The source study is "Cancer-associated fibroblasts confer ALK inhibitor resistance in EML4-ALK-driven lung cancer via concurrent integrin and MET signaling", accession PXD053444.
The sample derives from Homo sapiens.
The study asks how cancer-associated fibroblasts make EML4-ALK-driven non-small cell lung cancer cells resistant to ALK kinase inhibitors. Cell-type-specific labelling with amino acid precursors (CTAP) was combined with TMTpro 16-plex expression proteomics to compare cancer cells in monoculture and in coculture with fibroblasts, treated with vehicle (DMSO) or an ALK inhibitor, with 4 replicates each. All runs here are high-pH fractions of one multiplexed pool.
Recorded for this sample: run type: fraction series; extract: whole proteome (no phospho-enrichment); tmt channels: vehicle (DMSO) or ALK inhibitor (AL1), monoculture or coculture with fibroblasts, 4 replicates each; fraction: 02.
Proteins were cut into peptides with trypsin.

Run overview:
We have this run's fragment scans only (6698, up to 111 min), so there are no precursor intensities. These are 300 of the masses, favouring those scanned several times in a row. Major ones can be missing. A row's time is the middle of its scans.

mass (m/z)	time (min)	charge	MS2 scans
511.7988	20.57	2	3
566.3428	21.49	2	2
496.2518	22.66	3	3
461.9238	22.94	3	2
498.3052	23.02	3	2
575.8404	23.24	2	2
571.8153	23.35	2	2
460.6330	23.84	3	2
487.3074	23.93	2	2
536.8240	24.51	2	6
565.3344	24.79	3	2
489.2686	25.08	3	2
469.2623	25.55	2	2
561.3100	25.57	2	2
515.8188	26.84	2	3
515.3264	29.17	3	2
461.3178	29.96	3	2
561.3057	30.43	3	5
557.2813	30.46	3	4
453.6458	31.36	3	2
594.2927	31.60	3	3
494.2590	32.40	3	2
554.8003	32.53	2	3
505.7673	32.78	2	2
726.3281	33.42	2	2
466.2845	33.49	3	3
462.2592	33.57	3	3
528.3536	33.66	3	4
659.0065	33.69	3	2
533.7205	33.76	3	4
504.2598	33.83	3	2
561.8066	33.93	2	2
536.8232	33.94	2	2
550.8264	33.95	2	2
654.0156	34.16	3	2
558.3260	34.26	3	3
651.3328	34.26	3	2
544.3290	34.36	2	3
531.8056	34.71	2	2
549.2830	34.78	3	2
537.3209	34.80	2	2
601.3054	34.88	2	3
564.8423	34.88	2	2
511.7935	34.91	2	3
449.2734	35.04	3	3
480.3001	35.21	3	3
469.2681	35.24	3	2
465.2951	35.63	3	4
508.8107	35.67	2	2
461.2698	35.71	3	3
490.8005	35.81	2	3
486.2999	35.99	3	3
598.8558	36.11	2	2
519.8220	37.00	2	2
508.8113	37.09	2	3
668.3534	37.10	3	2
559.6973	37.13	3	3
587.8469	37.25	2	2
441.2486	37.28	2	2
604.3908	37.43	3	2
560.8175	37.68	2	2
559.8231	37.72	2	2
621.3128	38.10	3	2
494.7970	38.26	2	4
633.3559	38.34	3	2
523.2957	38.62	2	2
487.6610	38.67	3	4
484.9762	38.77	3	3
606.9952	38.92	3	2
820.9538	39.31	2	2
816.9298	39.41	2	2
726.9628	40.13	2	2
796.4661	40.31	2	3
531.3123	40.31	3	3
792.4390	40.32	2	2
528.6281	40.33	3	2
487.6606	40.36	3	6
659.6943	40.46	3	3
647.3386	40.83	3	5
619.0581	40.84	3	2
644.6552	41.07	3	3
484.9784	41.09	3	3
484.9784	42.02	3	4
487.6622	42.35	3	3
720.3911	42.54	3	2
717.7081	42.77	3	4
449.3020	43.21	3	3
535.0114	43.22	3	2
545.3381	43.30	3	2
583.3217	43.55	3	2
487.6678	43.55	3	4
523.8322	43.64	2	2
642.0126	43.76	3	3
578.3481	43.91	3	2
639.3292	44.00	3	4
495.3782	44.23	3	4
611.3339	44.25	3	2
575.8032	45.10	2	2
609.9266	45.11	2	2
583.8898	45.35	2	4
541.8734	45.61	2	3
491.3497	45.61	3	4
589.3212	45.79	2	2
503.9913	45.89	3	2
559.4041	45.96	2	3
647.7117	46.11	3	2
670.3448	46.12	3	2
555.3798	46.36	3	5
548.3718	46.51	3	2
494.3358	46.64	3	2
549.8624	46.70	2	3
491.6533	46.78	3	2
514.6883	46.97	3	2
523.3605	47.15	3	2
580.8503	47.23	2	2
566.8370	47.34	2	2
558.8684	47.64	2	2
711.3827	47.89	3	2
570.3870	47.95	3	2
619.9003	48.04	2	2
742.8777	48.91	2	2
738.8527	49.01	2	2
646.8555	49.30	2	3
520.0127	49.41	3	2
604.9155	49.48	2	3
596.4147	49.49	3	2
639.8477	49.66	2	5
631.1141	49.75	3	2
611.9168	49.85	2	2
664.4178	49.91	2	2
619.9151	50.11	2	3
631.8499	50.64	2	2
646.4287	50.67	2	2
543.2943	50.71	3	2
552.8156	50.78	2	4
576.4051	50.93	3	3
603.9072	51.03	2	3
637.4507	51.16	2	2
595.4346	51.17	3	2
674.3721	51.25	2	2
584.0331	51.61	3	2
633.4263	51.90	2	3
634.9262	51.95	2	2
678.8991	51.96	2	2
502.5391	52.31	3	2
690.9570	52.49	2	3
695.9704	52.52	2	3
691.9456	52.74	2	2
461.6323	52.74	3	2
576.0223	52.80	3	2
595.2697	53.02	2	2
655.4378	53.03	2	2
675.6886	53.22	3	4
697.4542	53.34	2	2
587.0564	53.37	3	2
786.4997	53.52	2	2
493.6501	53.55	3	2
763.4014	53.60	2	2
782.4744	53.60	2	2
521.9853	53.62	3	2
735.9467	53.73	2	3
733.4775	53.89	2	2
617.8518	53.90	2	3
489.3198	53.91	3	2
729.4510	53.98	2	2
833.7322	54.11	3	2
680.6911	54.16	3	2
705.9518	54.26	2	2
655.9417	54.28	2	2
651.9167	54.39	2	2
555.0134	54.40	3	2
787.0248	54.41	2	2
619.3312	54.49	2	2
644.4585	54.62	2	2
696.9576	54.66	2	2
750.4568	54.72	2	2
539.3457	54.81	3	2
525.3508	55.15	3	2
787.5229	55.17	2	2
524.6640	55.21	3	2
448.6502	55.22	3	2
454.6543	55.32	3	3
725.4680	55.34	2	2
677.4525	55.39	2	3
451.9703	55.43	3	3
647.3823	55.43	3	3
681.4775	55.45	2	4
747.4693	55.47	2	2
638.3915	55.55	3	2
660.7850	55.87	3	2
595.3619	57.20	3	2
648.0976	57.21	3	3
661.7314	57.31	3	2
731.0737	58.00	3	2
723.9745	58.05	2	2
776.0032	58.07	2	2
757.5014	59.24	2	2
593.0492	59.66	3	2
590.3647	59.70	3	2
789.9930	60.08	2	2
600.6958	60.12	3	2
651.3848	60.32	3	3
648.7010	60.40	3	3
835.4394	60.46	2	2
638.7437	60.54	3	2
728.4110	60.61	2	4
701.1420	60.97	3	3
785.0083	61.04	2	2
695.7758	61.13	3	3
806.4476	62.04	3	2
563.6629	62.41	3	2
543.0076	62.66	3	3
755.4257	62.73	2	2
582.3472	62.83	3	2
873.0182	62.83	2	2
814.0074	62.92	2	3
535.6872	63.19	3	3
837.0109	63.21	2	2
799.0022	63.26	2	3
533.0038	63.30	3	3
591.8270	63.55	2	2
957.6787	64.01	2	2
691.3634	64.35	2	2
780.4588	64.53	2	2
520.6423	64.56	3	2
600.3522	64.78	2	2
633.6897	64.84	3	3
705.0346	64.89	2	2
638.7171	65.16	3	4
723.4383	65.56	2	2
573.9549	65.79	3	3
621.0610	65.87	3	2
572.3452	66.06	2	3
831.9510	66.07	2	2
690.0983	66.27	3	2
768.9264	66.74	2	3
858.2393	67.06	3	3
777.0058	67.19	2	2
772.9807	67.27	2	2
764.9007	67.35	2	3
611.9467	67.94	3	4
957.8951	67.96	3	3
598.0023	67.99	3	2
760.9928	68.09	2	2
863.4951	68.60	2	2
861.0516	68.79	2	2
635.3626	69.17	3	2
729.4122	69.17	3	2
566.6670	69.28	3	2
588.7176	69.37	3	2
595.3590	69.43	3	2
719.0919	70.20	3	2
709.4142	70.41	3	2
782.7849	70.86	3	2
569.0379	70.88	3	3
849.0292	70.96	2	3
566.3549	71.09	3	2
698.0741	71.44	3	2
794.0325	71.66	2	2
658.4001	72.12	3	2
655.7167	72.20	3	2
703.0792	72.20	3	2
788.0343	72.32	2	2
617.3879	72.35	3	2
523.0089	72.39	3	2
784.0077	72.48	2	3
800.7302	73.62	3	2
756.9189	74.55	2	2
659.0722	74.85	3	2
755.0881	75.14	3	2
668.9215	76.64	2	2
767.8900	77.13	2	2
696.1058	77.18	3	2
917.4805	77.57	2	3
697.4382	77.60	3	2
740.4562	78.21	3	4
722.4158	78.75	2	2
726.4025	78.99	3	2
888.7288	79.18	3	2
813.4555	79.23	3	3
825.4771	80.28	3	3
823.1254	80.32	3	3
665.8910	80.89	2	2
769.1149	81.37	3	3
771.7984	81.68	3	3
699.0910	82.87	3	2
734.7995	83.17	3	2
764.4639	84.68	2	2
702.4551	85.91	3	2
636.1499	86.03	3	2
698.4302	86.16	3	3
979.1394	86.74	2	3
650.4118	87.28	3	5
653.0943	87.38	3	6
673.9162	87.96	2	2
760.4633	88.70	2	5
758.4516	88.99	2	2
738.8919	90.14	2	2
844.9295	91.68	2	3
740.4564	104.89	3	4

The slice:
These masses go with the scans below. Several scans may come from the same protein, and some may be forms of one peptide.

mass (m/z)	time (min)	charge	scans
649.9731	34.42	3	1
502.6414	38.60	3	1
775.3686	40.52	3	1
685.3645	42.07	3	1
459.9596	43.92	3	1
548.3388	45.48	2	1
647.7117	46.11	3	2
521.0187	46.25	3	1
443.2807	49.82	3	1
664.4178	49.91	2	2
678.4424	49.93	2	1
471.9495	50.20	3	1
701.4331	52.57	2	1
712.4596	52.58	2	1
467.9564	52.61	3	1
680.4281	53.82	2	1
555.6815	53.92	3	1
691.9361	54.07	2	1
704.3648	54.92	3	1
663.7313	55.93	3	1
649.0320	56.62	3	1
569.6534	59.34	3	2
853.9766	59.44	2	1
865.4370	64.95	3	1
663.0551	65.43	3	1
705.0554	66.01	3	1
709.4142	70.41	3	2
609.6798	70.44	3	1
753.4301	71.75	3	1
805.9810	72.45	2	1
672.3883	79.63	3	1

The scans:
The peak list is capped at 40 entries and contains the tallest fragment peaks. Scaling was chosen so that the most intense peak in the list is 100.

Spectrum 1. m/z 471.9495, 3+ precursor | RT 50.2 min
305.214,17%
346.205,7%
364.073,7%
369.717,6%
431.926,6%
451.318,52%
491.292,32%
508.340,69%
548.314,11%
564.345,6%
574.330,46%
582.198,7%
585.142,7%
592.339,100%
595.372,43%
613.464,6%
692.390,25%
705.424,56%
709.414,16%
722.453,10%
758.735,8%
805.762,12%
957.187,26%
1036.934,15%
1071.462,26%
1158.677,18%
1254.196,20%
What each peak is:
305.214	whole tag
346.205	y4-H2O^2+
451.318	y1
491.292	b1
508.340	y2
564.345	a2
574.330	b2-H2O
592.339	b2
595.372	y3
692.390	y4-NH3
705.424	b3
709.414	y4
Leading candidate: (+304.21)-WTLNSGK(+304.21) (very strong, 99%)

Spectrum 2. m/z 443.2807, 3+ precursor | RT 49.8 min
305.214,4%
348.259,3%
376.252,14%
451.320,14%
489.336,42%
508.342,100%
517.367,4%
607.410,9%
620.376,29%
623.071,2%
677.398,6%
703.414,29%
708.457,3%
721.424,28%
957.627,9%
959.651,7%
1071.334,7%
What each peak is:
305.214	whole tag
348.259	a1
376.252	b1
451.320	y1
489.336	b2
508.342	y2
607.410	y3
620.376	b3
703.414	b4-H2O
708.457	y4
721.424	b4
Leading candidate: (+304.21)-ALMTVGK(+304.21) (very strong, 99%)

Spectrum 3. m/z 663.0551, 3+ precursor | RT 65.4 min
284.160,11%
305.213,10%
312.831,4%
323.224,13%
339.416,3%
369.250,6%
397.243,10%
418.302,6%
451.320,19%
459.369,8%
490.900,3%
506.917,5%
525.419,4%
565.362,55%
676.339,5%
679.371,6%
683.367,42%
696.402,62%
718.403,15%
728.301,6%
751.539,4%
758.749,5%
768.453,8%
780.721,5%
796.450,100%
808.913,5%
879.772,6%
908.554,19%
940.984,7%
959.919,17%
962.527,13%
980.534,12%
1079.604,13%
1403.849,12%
What each peak is:
284.160	internal PSV
305.213	whole tag
397.243	internal IPSV
451.320	y1
565.362	y2
679.371	y3-NH3
683.367	b3
696.402	y3
768.453	a4
796.450	b4
908.554	y5
962.527	b6-H2O
980.534	b6
1079.604	b7
Leading candidate: (+304.21)-YSQIPSVLVMNK(+304.21) (very strong, 99%)

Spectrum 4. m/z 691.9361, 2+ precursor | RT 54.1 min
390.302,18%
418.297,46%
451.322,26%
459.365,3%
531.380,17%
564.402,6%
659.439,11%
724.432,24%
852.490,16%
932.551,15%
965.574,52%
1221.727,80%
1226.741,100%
What each peak is:
390.302	a1
418.297	b1
451.322	y1
531.380	b2
564.402	y2
852.490	y5
932.551	b6
965.574	y6
Leading candidate: (+304.21)-LLC(+57.02)GAIK(+304.21) (very strong, 98%)

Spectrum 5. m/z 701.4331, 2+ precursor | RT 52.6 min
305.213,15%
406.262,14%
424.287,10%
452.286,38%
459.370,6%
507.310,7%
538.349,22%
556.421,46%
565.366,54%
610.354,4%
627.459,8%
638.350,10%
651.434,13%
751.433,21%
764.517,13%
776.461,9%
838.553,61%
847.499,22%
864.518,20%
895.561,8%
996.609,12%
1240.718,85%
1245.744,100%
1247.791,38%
What each peak is:
305.213	whole tag
406.262	b1
507.310	b2
538.349	y2
610.354	a3
638.350	b3
651.434	y3
751.433	b4
764.517	y4
864.518	b5
895.561	y5
996.609	y6
Leading candidate: (+304.21)-TTMLLSK(+304.21) (very strong, 99%)

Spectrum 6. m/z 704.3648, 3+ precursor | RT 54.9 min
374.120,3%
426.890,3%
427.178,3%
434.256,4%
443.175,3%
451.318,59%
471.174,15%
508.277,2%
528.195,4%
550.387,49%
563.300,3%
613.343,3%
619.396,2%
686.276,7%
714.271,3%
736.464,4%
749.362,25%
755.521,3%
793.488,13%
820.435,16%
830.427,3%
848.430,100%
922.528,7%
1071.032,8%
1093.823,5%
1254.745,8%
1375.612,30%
What each peak is:
374.120	internal DEE
434.256	b1
451.318	y1
471.174	internal PDEE
528.195	internal PDEEG
550.387	y2
563.300	b2
714.271	internal PDEEGW
736.464	y3
749.362	b4
793.488	y4
820.435	a5
830.427	b5-H2O
848.430	b5
922.528	y5
1375.612	b10
Leading candidate: (+304.21)-EEEGVPDEEGWVK(+304.21) (very strong, 99%)

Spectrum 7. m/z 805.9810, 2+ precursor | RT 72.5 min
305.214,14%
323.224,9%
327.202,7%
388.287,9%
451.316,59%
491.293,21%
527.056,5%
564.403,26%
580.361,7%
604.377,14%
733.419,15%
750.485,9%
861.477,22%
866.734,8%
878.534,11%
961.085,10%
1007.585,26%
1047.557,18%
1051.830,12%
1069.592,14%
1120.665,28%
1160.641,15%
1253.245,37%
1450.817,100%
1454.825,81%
What each peak is:
305.214	whole tag
451.316	y1
491.293	b1
564.403	y2
604.377	b2
733.419	b3
750.485	y3
861.477	b4
878.534	y4
1007.585	y5
1047.557	b5
1120.665	y6
1160.641	b6
Leading candidate: (+304.21)-WIEQWIK(+304.21) (very strong, 99%)

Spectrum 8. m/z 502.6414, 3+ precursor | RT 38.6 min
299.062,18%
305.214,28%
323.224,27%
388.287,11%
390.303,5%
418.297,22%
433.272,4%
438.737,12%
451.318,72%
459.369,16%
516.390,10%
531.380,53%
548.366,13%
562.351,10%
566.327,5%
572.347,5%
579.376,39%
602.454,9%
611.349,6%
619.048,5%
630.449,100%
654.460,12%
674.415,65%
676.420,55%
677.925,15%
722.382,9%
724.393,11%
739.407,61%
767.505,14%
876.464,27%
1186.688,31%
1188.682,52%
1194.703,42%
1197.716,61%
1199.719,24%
What each peak is:
305.214	whole tag
390.303	a1
418.297	b1
438.737	y4^2+
451.318	y1
531.380	b2
562.351	y2-NH3
579.376	y2
602.454	a3
630.449	b3
722.382	y3-NH3
739.407	y3
767.505	b4
876.464	y4
Leading candidate: (+304.21)-LLVHC(+57.02)QK(+304.21) (very strong, 99%)

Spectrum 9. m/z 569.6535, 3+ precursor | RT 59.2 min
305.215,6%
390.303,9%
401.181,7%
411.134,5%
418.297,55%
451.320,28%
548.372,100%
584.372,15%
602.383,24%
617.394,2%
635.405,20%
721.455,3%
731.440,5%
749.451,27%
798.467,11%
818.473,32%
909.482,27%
What each peak is:
305.215	whole tag
390.303	a1
411.134	internal C(+57.02)YS
418.297	b1
451.320	y1
548.372	y2
584.372	b3-H2O
602.383	b3
617.394	y3-H2O
635.405	y3
721.455	a4
731.440	b4-H2O
749.451	b4
798.467	y4
909.482	b5
Leading candidate: (+304.21)-IPSFC(+57.02)YSPK(+304.21) (very strong, 99%)

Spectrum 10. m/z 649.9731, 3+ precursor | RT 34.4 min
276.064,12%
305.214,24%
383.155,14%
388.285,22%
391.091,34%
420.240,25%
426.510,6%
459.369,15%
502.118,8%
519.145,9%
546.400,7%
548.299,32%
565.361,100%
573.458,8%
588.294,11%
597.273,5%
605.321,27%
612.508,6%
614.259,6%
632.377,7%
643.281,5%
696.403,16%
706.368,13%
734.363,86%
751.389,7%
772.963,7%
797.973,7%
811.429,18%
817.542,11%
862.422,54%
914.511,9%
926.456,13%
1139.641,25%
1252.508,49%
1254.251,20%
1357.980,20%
What each peak is:
276.064	internal C(+57.02)D
305.214	whole tag
391.091	internal C(+57.02)DD
420.240	b1
548.299	b2
565.361	y2
588.294	b3-NH3
605.321	b3
696.403	y3
706.368	a4
734.363	b4
811.429	y4
862.422	b5
926.456	y5
1252.508	b8
Leading candidate: (+304.21)-DQGEQC(+57.02)DDMNK(+304.21) (very strong, 99%)

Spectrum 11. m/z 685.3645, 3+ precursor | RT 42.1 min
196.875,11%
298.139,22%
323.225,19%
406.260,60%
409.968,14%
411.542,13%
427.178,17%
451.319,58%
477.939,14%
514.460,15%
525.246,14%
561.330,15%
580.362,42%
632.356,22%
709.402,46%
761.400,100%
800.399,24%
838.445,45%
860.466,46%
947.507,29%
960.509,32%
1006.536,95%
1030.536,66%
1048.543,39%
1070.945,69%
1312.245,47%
What each peak is:
298.139	internal PAE
406.260	b1
427.178	internal PAEE
451.319	y1
580.362	y2
632.356	b3
709.402	y3
761.400	b4
838.445	y4
860.466	b5
947.507	b6
1006.536	y6
1030.536	b7-H2O
1048.543	b7
Leading candidate: (+304.21)-TPEEVSTPAEEEK(+304.21) (very strong, 99%)

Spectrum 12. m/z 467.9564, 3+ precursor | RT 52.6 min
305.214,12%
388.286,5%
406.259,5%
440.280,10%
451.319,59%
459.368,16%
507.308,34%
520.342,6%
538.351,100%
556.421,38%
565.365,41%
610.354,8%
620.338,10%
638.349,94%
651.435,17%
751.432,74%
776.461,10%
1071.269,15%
The same neutral mass as scan 5, in a different charge state and at about the same time. Shared peaks include scan 5's b1, b2, b3, b4, y2 and y3.
What each peak is:
305.214	whole tag
406.259	b1
451.319	y1
507.308	b2
520.342	y2-H2O
538.351	y2
610.354	a3
620.338	b3-H2O
638.349	b3
651.435	y3
751.432	b4
Leading candidate: (+304.21)-TTMLLSK(+304.21) (strong, 90%)

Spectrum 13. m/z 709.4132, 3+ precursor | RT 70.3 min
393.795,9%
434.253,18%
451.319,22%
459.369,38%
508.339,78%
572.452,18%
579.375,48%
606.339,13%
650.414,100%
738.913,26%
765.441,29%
What each peak is:
434.253	b1
451.319	y1
508.339	y2
579.375	y3
650.414	y4
738.913	b10^2+
765.441	y5
Leading candidate: (+304.21)-EMRILMLGLDAAGK(+304.21) (strong, 90%)

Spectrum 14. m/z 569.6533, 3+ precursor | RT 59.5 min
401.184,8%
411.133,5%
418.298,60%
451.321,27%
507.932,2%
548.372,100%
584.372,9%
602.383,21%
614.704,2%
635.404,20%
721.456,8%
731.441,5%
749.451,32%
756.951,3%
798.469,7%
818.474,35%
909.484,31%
The same precursor as scan 9 and at about the same time. The peaks in common include that scan's b1, b3, b4, b5, y1, y2, y3 and y4.
What each peak is:
411.133	internal C(+57.02)YS
418.298	b1
451.321	y1
548.372	y2
584.372	b3-H2O
602.383	b3
635.404	y3
721.456	a4
731.441	b4-H2O
749.451	b4
798.469	y4
909.484	b5
Leading candidate: (+304.21)-IPSFC(+57.02)YSPK(+304.21) (very strong, 99%)

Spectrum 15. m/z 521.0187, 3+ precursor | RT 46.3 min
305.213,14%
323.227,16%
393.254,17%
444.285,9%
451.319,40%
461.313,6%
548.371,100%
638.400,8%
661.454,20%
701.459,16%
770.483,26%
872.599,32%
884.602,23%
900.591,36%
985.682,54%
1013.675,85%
What each peak is:
305.213	whole tag
451.319	y1
461.313	b1
548.371	y2
661.454	y3
770.483	b4-NH3
872.599	a5
900.591	b5
985.682	a6
1013.675	b6
Leading candidate: (+304.21)-RVQVILPK(+304.21) (very strong, 98%)

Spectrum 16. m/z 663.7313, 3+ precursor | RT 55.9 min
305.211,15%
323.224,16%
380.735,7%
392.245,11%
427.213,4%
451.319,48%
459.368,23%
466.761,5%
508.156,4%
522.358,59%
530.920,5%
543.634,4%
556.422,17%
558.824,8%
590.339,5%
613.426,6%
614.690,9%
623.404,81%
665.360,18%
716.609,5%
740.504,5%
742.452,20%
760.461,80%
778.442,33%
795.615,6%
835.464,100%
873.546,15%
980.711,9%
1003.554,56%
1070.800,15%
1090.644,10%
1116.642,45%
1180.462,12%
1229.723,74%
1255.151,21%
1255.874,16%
What each peak is:
380.735	y4^2+
392.245	b1
451.319	y1
522.358	y2
623.404	y3
665.360	b3
742.452	y4-H2O
760.461	y4
778.442	b4
835.464	b5
873.546	y5
1003.554	b7
1116.642	b8
1229.723	b9
Leading candidate: (+304.21)-SLC(+57.02)LGPALIHTAK(+304.21) (very strong, 99%)

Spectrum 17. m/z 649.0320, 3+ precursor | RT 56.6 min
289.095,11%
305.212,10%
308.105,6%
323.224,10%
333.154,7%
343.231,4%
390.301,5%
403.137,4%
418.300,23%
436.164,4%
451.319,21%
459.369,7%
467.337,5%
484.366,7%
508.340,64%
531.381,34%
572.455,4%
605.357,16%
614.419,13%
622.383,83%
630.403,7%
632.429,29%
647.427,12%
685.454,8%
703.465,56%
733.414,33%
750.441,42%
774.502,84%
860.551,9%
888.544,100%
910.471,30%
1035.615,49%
What each peak is:
289.095	internal C(+57.02)Q
305.212	whole tag
308.105	internal FC(+57.02)
333.154	internal ANF
390.301	a1
403.137	internal C(+57.02)QN
418.300	b1
436.164	internal FC(+57.02)Q
451.319	y1
508.340	y2
531.381	b2
605.357	y3-NH3
614.419	b3-H2O
622.383	y3
632.429	b3
685.454	b4-H2O
703.465	b4
733.414	y4-NH3
750.441	y4
774.502	b5
860.551	a6
888.544	b6
910.471	y5
1035.615	b7
Leading candidate: (+304.21)-LITAANFC(+57.02)QNGK(+304.21) (very strong, 99%)

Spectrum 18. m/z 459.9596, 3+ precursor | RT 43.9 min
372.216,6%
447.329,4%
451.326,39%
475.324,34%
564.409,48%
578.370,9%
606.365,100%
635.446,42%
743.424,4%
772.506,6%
What each peak is:
372.216	b4^2+
447.329	a2
451.326	y1
475.324	b2
564.409	y2
578.370	a3
606.365	b3
635.446	y3
743.424	b4
772.506	y4
Leading candidate: (+304.21)-GLMHALK(+304.21) (strong, 90%)

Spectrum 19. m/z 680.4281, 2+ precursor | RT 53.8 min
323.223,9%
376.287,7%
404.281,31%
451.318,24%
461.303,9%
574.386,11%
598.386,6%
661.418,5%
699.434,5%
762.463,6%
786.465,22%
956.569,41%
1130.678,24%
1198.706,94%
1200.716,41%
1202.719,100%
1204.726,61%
What each peak is:
376.287	a1
404.281	b1
451.318	y1
461.303	b2
574.386	b3
598.386	y2
661.418	b4
699.434	y3
762.463	b5
786.465	y4
956.569	y6
Leading candidate: (+304.21)-VGLSTFK(+304.21) (very strong, 99%)

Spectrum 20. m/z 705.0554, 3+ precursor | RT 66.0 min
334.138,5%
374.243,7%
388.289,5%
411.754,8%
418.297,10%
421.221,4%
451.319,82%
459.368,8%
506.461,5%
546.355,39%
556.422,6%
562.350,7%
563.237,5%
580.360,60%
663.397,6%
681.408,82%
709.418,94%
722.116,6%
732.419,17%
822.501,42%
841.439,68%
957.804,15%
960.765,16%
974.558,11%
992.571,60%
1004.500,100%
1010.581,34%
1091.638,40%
What each peak is:
418.297	b1
421.221	y4^2+
451.319	y1
546.355	b2
562.350	y2-H2O
580.360	y2
663.397	y3-H2O
681.408	y3
709.418	b3
822.501	b4
841.439	y4
992.571	b6-H2O
1004.500	y5
1010.581	b6
1091.638	b7-H2O
Leading candidate: (+304.21)-LQYLTSVYC(+57.02)TEK(+304.21) (very strong, 99%)

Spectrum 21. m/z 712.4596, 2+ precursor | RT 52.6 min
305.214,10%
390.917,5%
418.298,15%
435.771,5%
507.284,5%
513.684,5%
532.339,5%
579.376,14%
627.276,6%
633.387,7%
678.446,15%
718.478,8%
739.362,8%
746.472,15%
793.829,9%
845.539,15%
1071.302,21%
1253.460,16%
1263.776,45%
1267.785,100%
What each peak is:
305.214	whole tag
418.298	b1
532.339	b2
579.376	y2
633.387	b3
678.446	y3
718.478	a4
746.472	b4
845.539	b5
Leading candidate: (+304.21)-LNTLVQK(+304.21) (very strong, 98%)

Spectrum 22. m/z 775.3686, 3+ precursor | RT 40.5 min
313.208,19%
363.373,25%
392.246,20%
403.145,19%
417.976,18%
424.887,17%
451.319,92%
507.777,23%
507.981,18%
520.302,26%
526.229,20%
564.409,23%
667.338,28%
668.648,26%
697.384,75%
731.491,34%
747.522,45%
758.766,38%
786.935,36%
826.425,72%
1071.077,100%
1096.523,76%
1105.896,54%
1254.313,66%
What each peak is:
392.246	b1
403.145	internal EASD
451.319	y1
520.302	b2
667.338	b3
697.384	y3
826.425	y4
1096.523	b7
Leading candidate: (+304.21)-SQM(+15.99)TQEASDEAEDMK(+304.21) (very strong, 99%)

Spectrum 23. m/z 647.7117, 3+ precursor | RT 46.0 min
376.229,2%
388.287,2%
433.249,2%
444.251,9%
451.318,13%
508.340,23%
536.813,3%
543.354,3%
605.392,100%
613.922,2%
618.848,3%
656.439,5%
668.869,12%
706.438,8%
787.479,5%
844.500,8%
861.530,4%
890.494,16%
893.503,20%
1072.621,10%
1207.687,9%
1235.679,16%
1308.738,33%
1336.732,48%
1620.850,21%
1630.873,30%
What each peak is:
451.318	y1
508.340	y2
536.813	b7^2+
543.354	b2-NH3
605.392	y3
656.439	b3-NH3
668.869	b9^2+
706.438	y4
787.479	b4-NH3
844.500	b5-NH3
861.530	b5
1072.621	b7
1207.687	a8
1235.679	b8
1308.738	a9
1336.732	b9
Leading candidate: (+304.21)-VRIMGPNYTPGK(+304.21) (very strong, 99%)

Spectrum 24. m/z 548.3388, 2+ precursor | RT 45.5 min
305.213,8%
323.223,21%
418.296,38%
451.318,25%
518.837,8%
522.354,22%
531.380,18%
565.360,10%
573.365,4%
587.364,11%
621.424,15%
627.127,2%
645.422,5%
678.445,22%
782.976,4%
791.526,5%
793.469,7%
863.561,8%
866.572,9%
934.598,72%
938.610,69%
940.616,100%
What each peak is: -
Leading candidate: no peptide assigned

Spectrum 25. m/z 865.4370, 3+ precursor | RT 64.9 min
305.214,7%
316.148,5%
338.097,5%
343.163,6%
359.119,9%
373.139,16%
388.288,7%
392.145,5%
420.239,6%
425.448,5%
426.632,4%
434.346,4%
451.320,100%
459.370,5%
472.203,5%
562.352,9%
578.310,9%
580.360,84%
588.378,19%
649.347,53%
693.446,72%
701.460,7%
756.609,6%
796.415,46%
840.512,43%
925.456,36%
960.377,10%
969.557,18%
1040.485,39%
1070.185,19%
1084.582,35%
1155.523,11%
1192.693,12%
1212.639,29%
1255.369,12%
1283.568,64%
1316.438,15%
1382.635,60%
What each peak is:
305.214	whole tag
343.163	internal NEV
359.119	internal EDN
392.145	internal FED
420.239	b1
451.320	y1
472.203	internal EVQD
562.352	y2-H2O
578.310	b3
580.360	y2
649.347	b4
693.446	y3
796.415	b5
840.512	y4
925.456	b6
969.557	y5
1040.485	b7
1084.582	y6
1212.639	y7
1283.568	b9
1382.635	b10
Leading candidate: (+304.21)-DSAAFEDNEVQDEFLEK(+304.21) (strong, 90%)

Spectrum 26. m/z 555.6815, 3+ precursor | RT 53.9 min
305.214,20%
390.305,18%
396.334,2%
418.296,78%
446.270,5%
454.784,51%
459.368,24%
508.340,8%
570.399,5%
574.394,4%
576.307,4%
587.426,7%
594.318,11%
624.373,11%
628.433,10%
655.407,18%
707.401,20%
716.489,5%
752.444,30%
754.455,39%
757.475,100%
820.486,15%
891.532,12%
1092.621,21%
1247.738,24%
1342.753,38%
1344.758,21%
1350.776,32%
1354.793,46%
What each peak is:
305.214	whole tag
390.305	a1
418.296	b1
446.270	y5-NH3^2+
454.784	y5^2+
508.340	y2
624.373	y8^2+
628.433	b3
655.407	y3
757.475	b4
891.532	y5-NH3
1247.738	y8
Leading candidate: (+304.21)-LPIEPRFGK(+304.21) (very strong, 98%)

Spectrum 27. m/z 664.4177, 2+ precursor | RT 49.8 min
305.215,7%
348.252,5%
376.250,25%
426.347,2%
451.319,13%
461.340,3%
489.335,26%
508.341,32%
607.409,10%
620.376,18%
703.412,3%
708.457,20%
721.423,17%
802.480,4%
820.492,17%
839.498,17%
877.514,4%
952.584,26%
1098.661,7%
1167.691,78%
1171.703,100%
Same neutral mass as scan 2, in a different charge state and at about the same time. Recurring here: scan 2's b1, b2, b3, b4, y1, y2, y3 and y4.
What each peak is:
305.215	whole tag
348.252	a1
376.250	b1
451.319	y1
461.340	a2
489.335	b2
508.341	y2
607.409	y3
620.376	b3
703.412	b4-H2O
708.457	y4
721.423	b4
802.480	b5-H2O
820.492	b5
839.498	y5
877.514	b6
952.584	y6
Leading candidate: (+304.21)-ALMTVGK(+304.21) (very strong, 99%)

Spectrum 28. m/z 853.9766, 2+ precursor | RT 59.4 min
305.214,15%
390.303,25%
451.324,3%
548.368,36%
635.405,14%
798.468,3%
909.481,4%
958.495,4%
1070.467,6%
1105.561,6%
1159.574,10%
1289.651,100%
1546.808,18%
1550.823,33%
The same neutral mass as scan 9, in a different charge state and at about the same time. The peaks in common include that scan's b5, y1, y2, y3 and y4.
What each peak is:
305.214	whole tag
390.303	a1
451.324	y1
548.368	y2
635.405	y3
798.468	y4
909.481	b5
958.495	y5
1105.561	y6
1159.574	b7
1289.651	y8
Leading candidate: (+304.21)-IPSFC(+57.02)YSPK(+304.21) (very strong, 99%)

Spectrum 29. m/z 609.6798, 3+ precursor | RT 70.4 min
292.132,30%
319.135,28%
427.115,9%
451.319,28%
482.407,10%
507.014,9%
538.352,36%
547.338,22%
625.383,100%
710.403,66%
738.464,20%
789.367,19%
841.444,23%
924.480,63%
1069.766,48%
What each peak is:
451.319	y1
538.352	y2
547.338	b2
625.383	y3
710.403	b3
738.464	y4
841.444	b4
924.480	b5-H2O
Leading candidate: (+304.21)-EIYMTFLSSK(+304.21) (very strong, 99%)

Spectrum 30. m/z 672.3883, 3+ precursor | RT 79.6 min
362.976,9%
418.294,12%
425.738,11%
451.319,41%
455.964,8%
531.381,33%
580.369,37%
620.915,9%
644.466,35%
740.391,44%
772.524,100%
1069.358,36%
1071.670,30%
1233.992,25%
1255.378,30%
What each peak is:
418.294	b1
451.319	y1
531.381	b2
644.466	b3
740.391	y3
772.524	b4
1071.670	b7
Leading candidate: (+304.21)-LLIQLADGFC(+57.02)EK(+304.21) (very strong, 99%)

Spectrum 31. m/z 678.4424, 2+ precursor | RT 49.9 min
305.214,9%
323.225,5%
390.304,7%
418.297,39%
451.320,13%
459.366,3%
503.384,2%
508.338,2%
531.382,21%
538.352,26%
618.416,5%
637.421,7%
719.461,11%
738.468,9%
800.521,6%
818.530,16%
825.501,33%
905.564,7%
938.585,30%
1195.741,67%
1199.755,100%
What each peak is:
305.214	whole tag
390.304	a1
418.297	b1
451.320	y1
503.384	a2
531.382	b2
538.352	y2
618.416	b3
637.421	y3
719.461	b4
738.468	y4
800.521	b5-H2O
818.530	b5
825.501	y5
905.564	b6
938.585	y6
Leading candidate: (+304.21)-LISTVSK(+304.21) (very strong, 99%)

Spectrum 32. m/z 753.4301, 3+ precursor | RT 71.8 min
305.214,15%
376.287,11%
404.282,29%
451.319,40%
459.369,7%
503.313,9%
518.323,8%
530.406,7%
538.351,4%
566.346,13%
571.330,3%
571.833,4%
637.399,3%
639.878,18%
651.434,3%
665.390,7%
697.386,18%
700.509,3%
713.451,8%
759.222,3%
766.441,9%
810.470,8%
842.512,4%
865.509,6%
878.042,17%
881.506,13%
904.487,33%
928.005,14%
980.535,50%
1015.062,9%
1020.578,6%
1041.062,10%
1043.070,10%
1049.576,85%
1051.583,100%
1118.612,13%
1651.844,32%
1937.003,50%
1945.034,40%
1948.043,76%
What each peak is:
305.214	whole tag
376.287	a1
404.282	b1
451.319	y1
518.323	b2
566.346	y2
637.399	a3
639.878	y8^2+
665.390	b3
697.386	y3
766.441	b4
810.470	y4
865.509	b5
881.506	y5
904.487	b13^2+
928.005	y13^2+
980.535	b6
1020.578	y6-NH3
Leading candidate: (+304.21)-VNFTVDQIRAIMDK(+304.21) (very strong, 99%)

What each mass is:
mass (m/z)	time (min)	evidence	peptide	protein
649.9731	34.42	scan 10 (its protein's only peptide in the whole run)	(+304.21)-DQGEQC(+57.02)DDMNK(+304.21)	PAPPA (rests on one peptide)
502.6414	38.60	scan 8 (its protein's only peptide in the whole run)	(+304.21)-LLVHC(+57.02)QK(+304.21)	ANAPC5 (rests on one peptide)
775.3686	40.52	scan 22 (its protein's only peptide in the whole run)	(+304.21)-SQM(+15.99)TQEASDEAEDMK(+304.21)	RAI14 (rests on one peptide)
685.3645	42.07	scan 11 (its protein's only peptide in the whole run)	(+304.21)-TPEEVSTPAEEEK(+304.21)	ANK2 (rests on one peptide)
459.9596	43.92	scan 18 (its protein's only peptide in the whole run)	(+304.21)-GLMHALK(+304.21)	TNFRSF11B (rests on one peptide)
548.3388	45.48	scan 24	unknown	-
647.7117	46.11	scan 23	(+304.21)-VRIMGPNYTPGK(+304.21)	EEF2
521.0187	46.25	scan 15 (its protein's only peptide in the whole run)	(+304.21)-RVQVILPK(+304.21)	SERPINE2 (rests on one peptide)
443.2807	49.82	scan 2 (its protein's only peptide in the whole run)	(+304.21)-ALMTVGK(+304.21)	NARS1 (rests on one peptide)
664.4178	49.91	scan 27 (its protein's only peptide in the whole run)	(+304.21)-ALMTVGK(+304.21)	NARS1 (rests on one peptide)
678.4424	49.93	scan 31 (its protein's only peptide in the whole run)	(+304.21)-LISTVSK(+304.21)	RRP15 (rests on one peptide)
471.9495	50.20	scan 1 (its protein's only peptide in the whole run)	(+304.21)-WTLNSGK(+304.21)	PPP1R18 (rests on one peptide)
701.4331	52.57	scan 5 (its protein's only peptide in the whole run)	(+304.21)-TTMLLSK(+304.21)	DCTN3 (rests on one peptide)
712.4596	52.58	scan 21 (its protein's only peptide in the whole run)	(+304.21)-LNTLVQK(+304.21)	ATRX (rests on one peptide)
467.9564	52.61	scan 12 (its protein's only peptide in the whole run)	(+304.21)-TTMLLSK(+304.21)	DCTN3 (rests on one peptide)
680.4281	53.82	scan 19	(+304.21)-VGLSTFK(+304.21)	WDR44
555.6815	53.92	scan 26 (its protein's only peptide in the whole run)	(+304.21)-LPIEPRFGK(+304.21)	DHX9 (rests on one peptide)
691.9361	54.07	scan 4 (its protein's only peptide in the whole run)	(+304.21)-LLC(+57.02)GAIK(+304.21)	FMO2 (rests on one peptide)
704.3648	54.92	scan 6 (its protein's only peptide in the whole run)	(+304.21)-EEEGVPDEEGWVK(+304.21)	RRP7A (or a close relative) (rests on one peptide)
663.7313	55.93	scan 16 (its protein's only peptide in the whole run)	(+304.21)-SLC(+57.02)LGPALIHTAK(+304.21)	SDHC (rests on one peptide)
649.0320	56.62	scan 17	(+304.21)-LITAANFC(+57.02)QNGK(+304.21)	WDR44
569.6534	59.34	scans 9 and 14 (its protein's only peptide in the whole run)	(+304.21)-IPSFC(+57.02)YSPK(+304.21)	TFPI2 (rests on one peptide)
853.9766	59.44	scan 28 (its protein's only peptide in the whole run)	(+304.21)-IPSFC(+57.02)YSPK(+304.21)	TFPI2 (rests on one peptide)
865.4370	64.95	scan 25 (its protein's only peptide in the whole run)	(+304.21)-DSAAFEDNEVQDEFLEK(+304.21)	BAZ1B (rests on one peptide)
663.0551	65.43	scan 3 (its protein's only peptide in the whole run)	(+304.21)-YSQIPSVLVMNK(+304.21)	ERAL1 (rests on one peptide)
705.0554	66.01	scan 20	(+304.21)-LQYLTSVYC(+57.02)TEK(+304.21)	SYNE1
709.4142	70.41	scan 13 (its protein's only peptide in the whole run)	(+304.21)-EMRILMLGLDAAGK(+304.21)	ARF6 (rests on one peptide)
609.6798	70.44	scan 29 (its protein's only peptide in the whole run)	(+304.21)-EIYMTFLSSK(+304.21)	RGS10 (rests on one peptide)
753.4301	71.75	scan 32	(+304.21)-VNFTVDQIRAIMDK(+304.21)	EEF2
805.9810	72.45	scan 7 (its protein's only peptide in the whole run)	(+304.21)-WIEQWIK(+304.21)	AK6 (rests on one peptide)
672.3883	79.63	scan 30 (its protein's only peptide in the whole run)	(+304.21)-LLIQLADGFC(+57.02)EK(+304.21)	TRIO (rests on one peptide)

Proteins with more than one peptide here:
- Scans 17 and 19: 2 peptides of WD repeat-containing protein 44 (WDR44, Q5JSH3). These scans cover residues 31-37 and 694-705 of its 913 residues.
- Scans 23 and 32: 2 peptides of Elongation factor 2 (EEF2, P13639). These scans cover residues 2-15 and 427-438 of its 858 residues.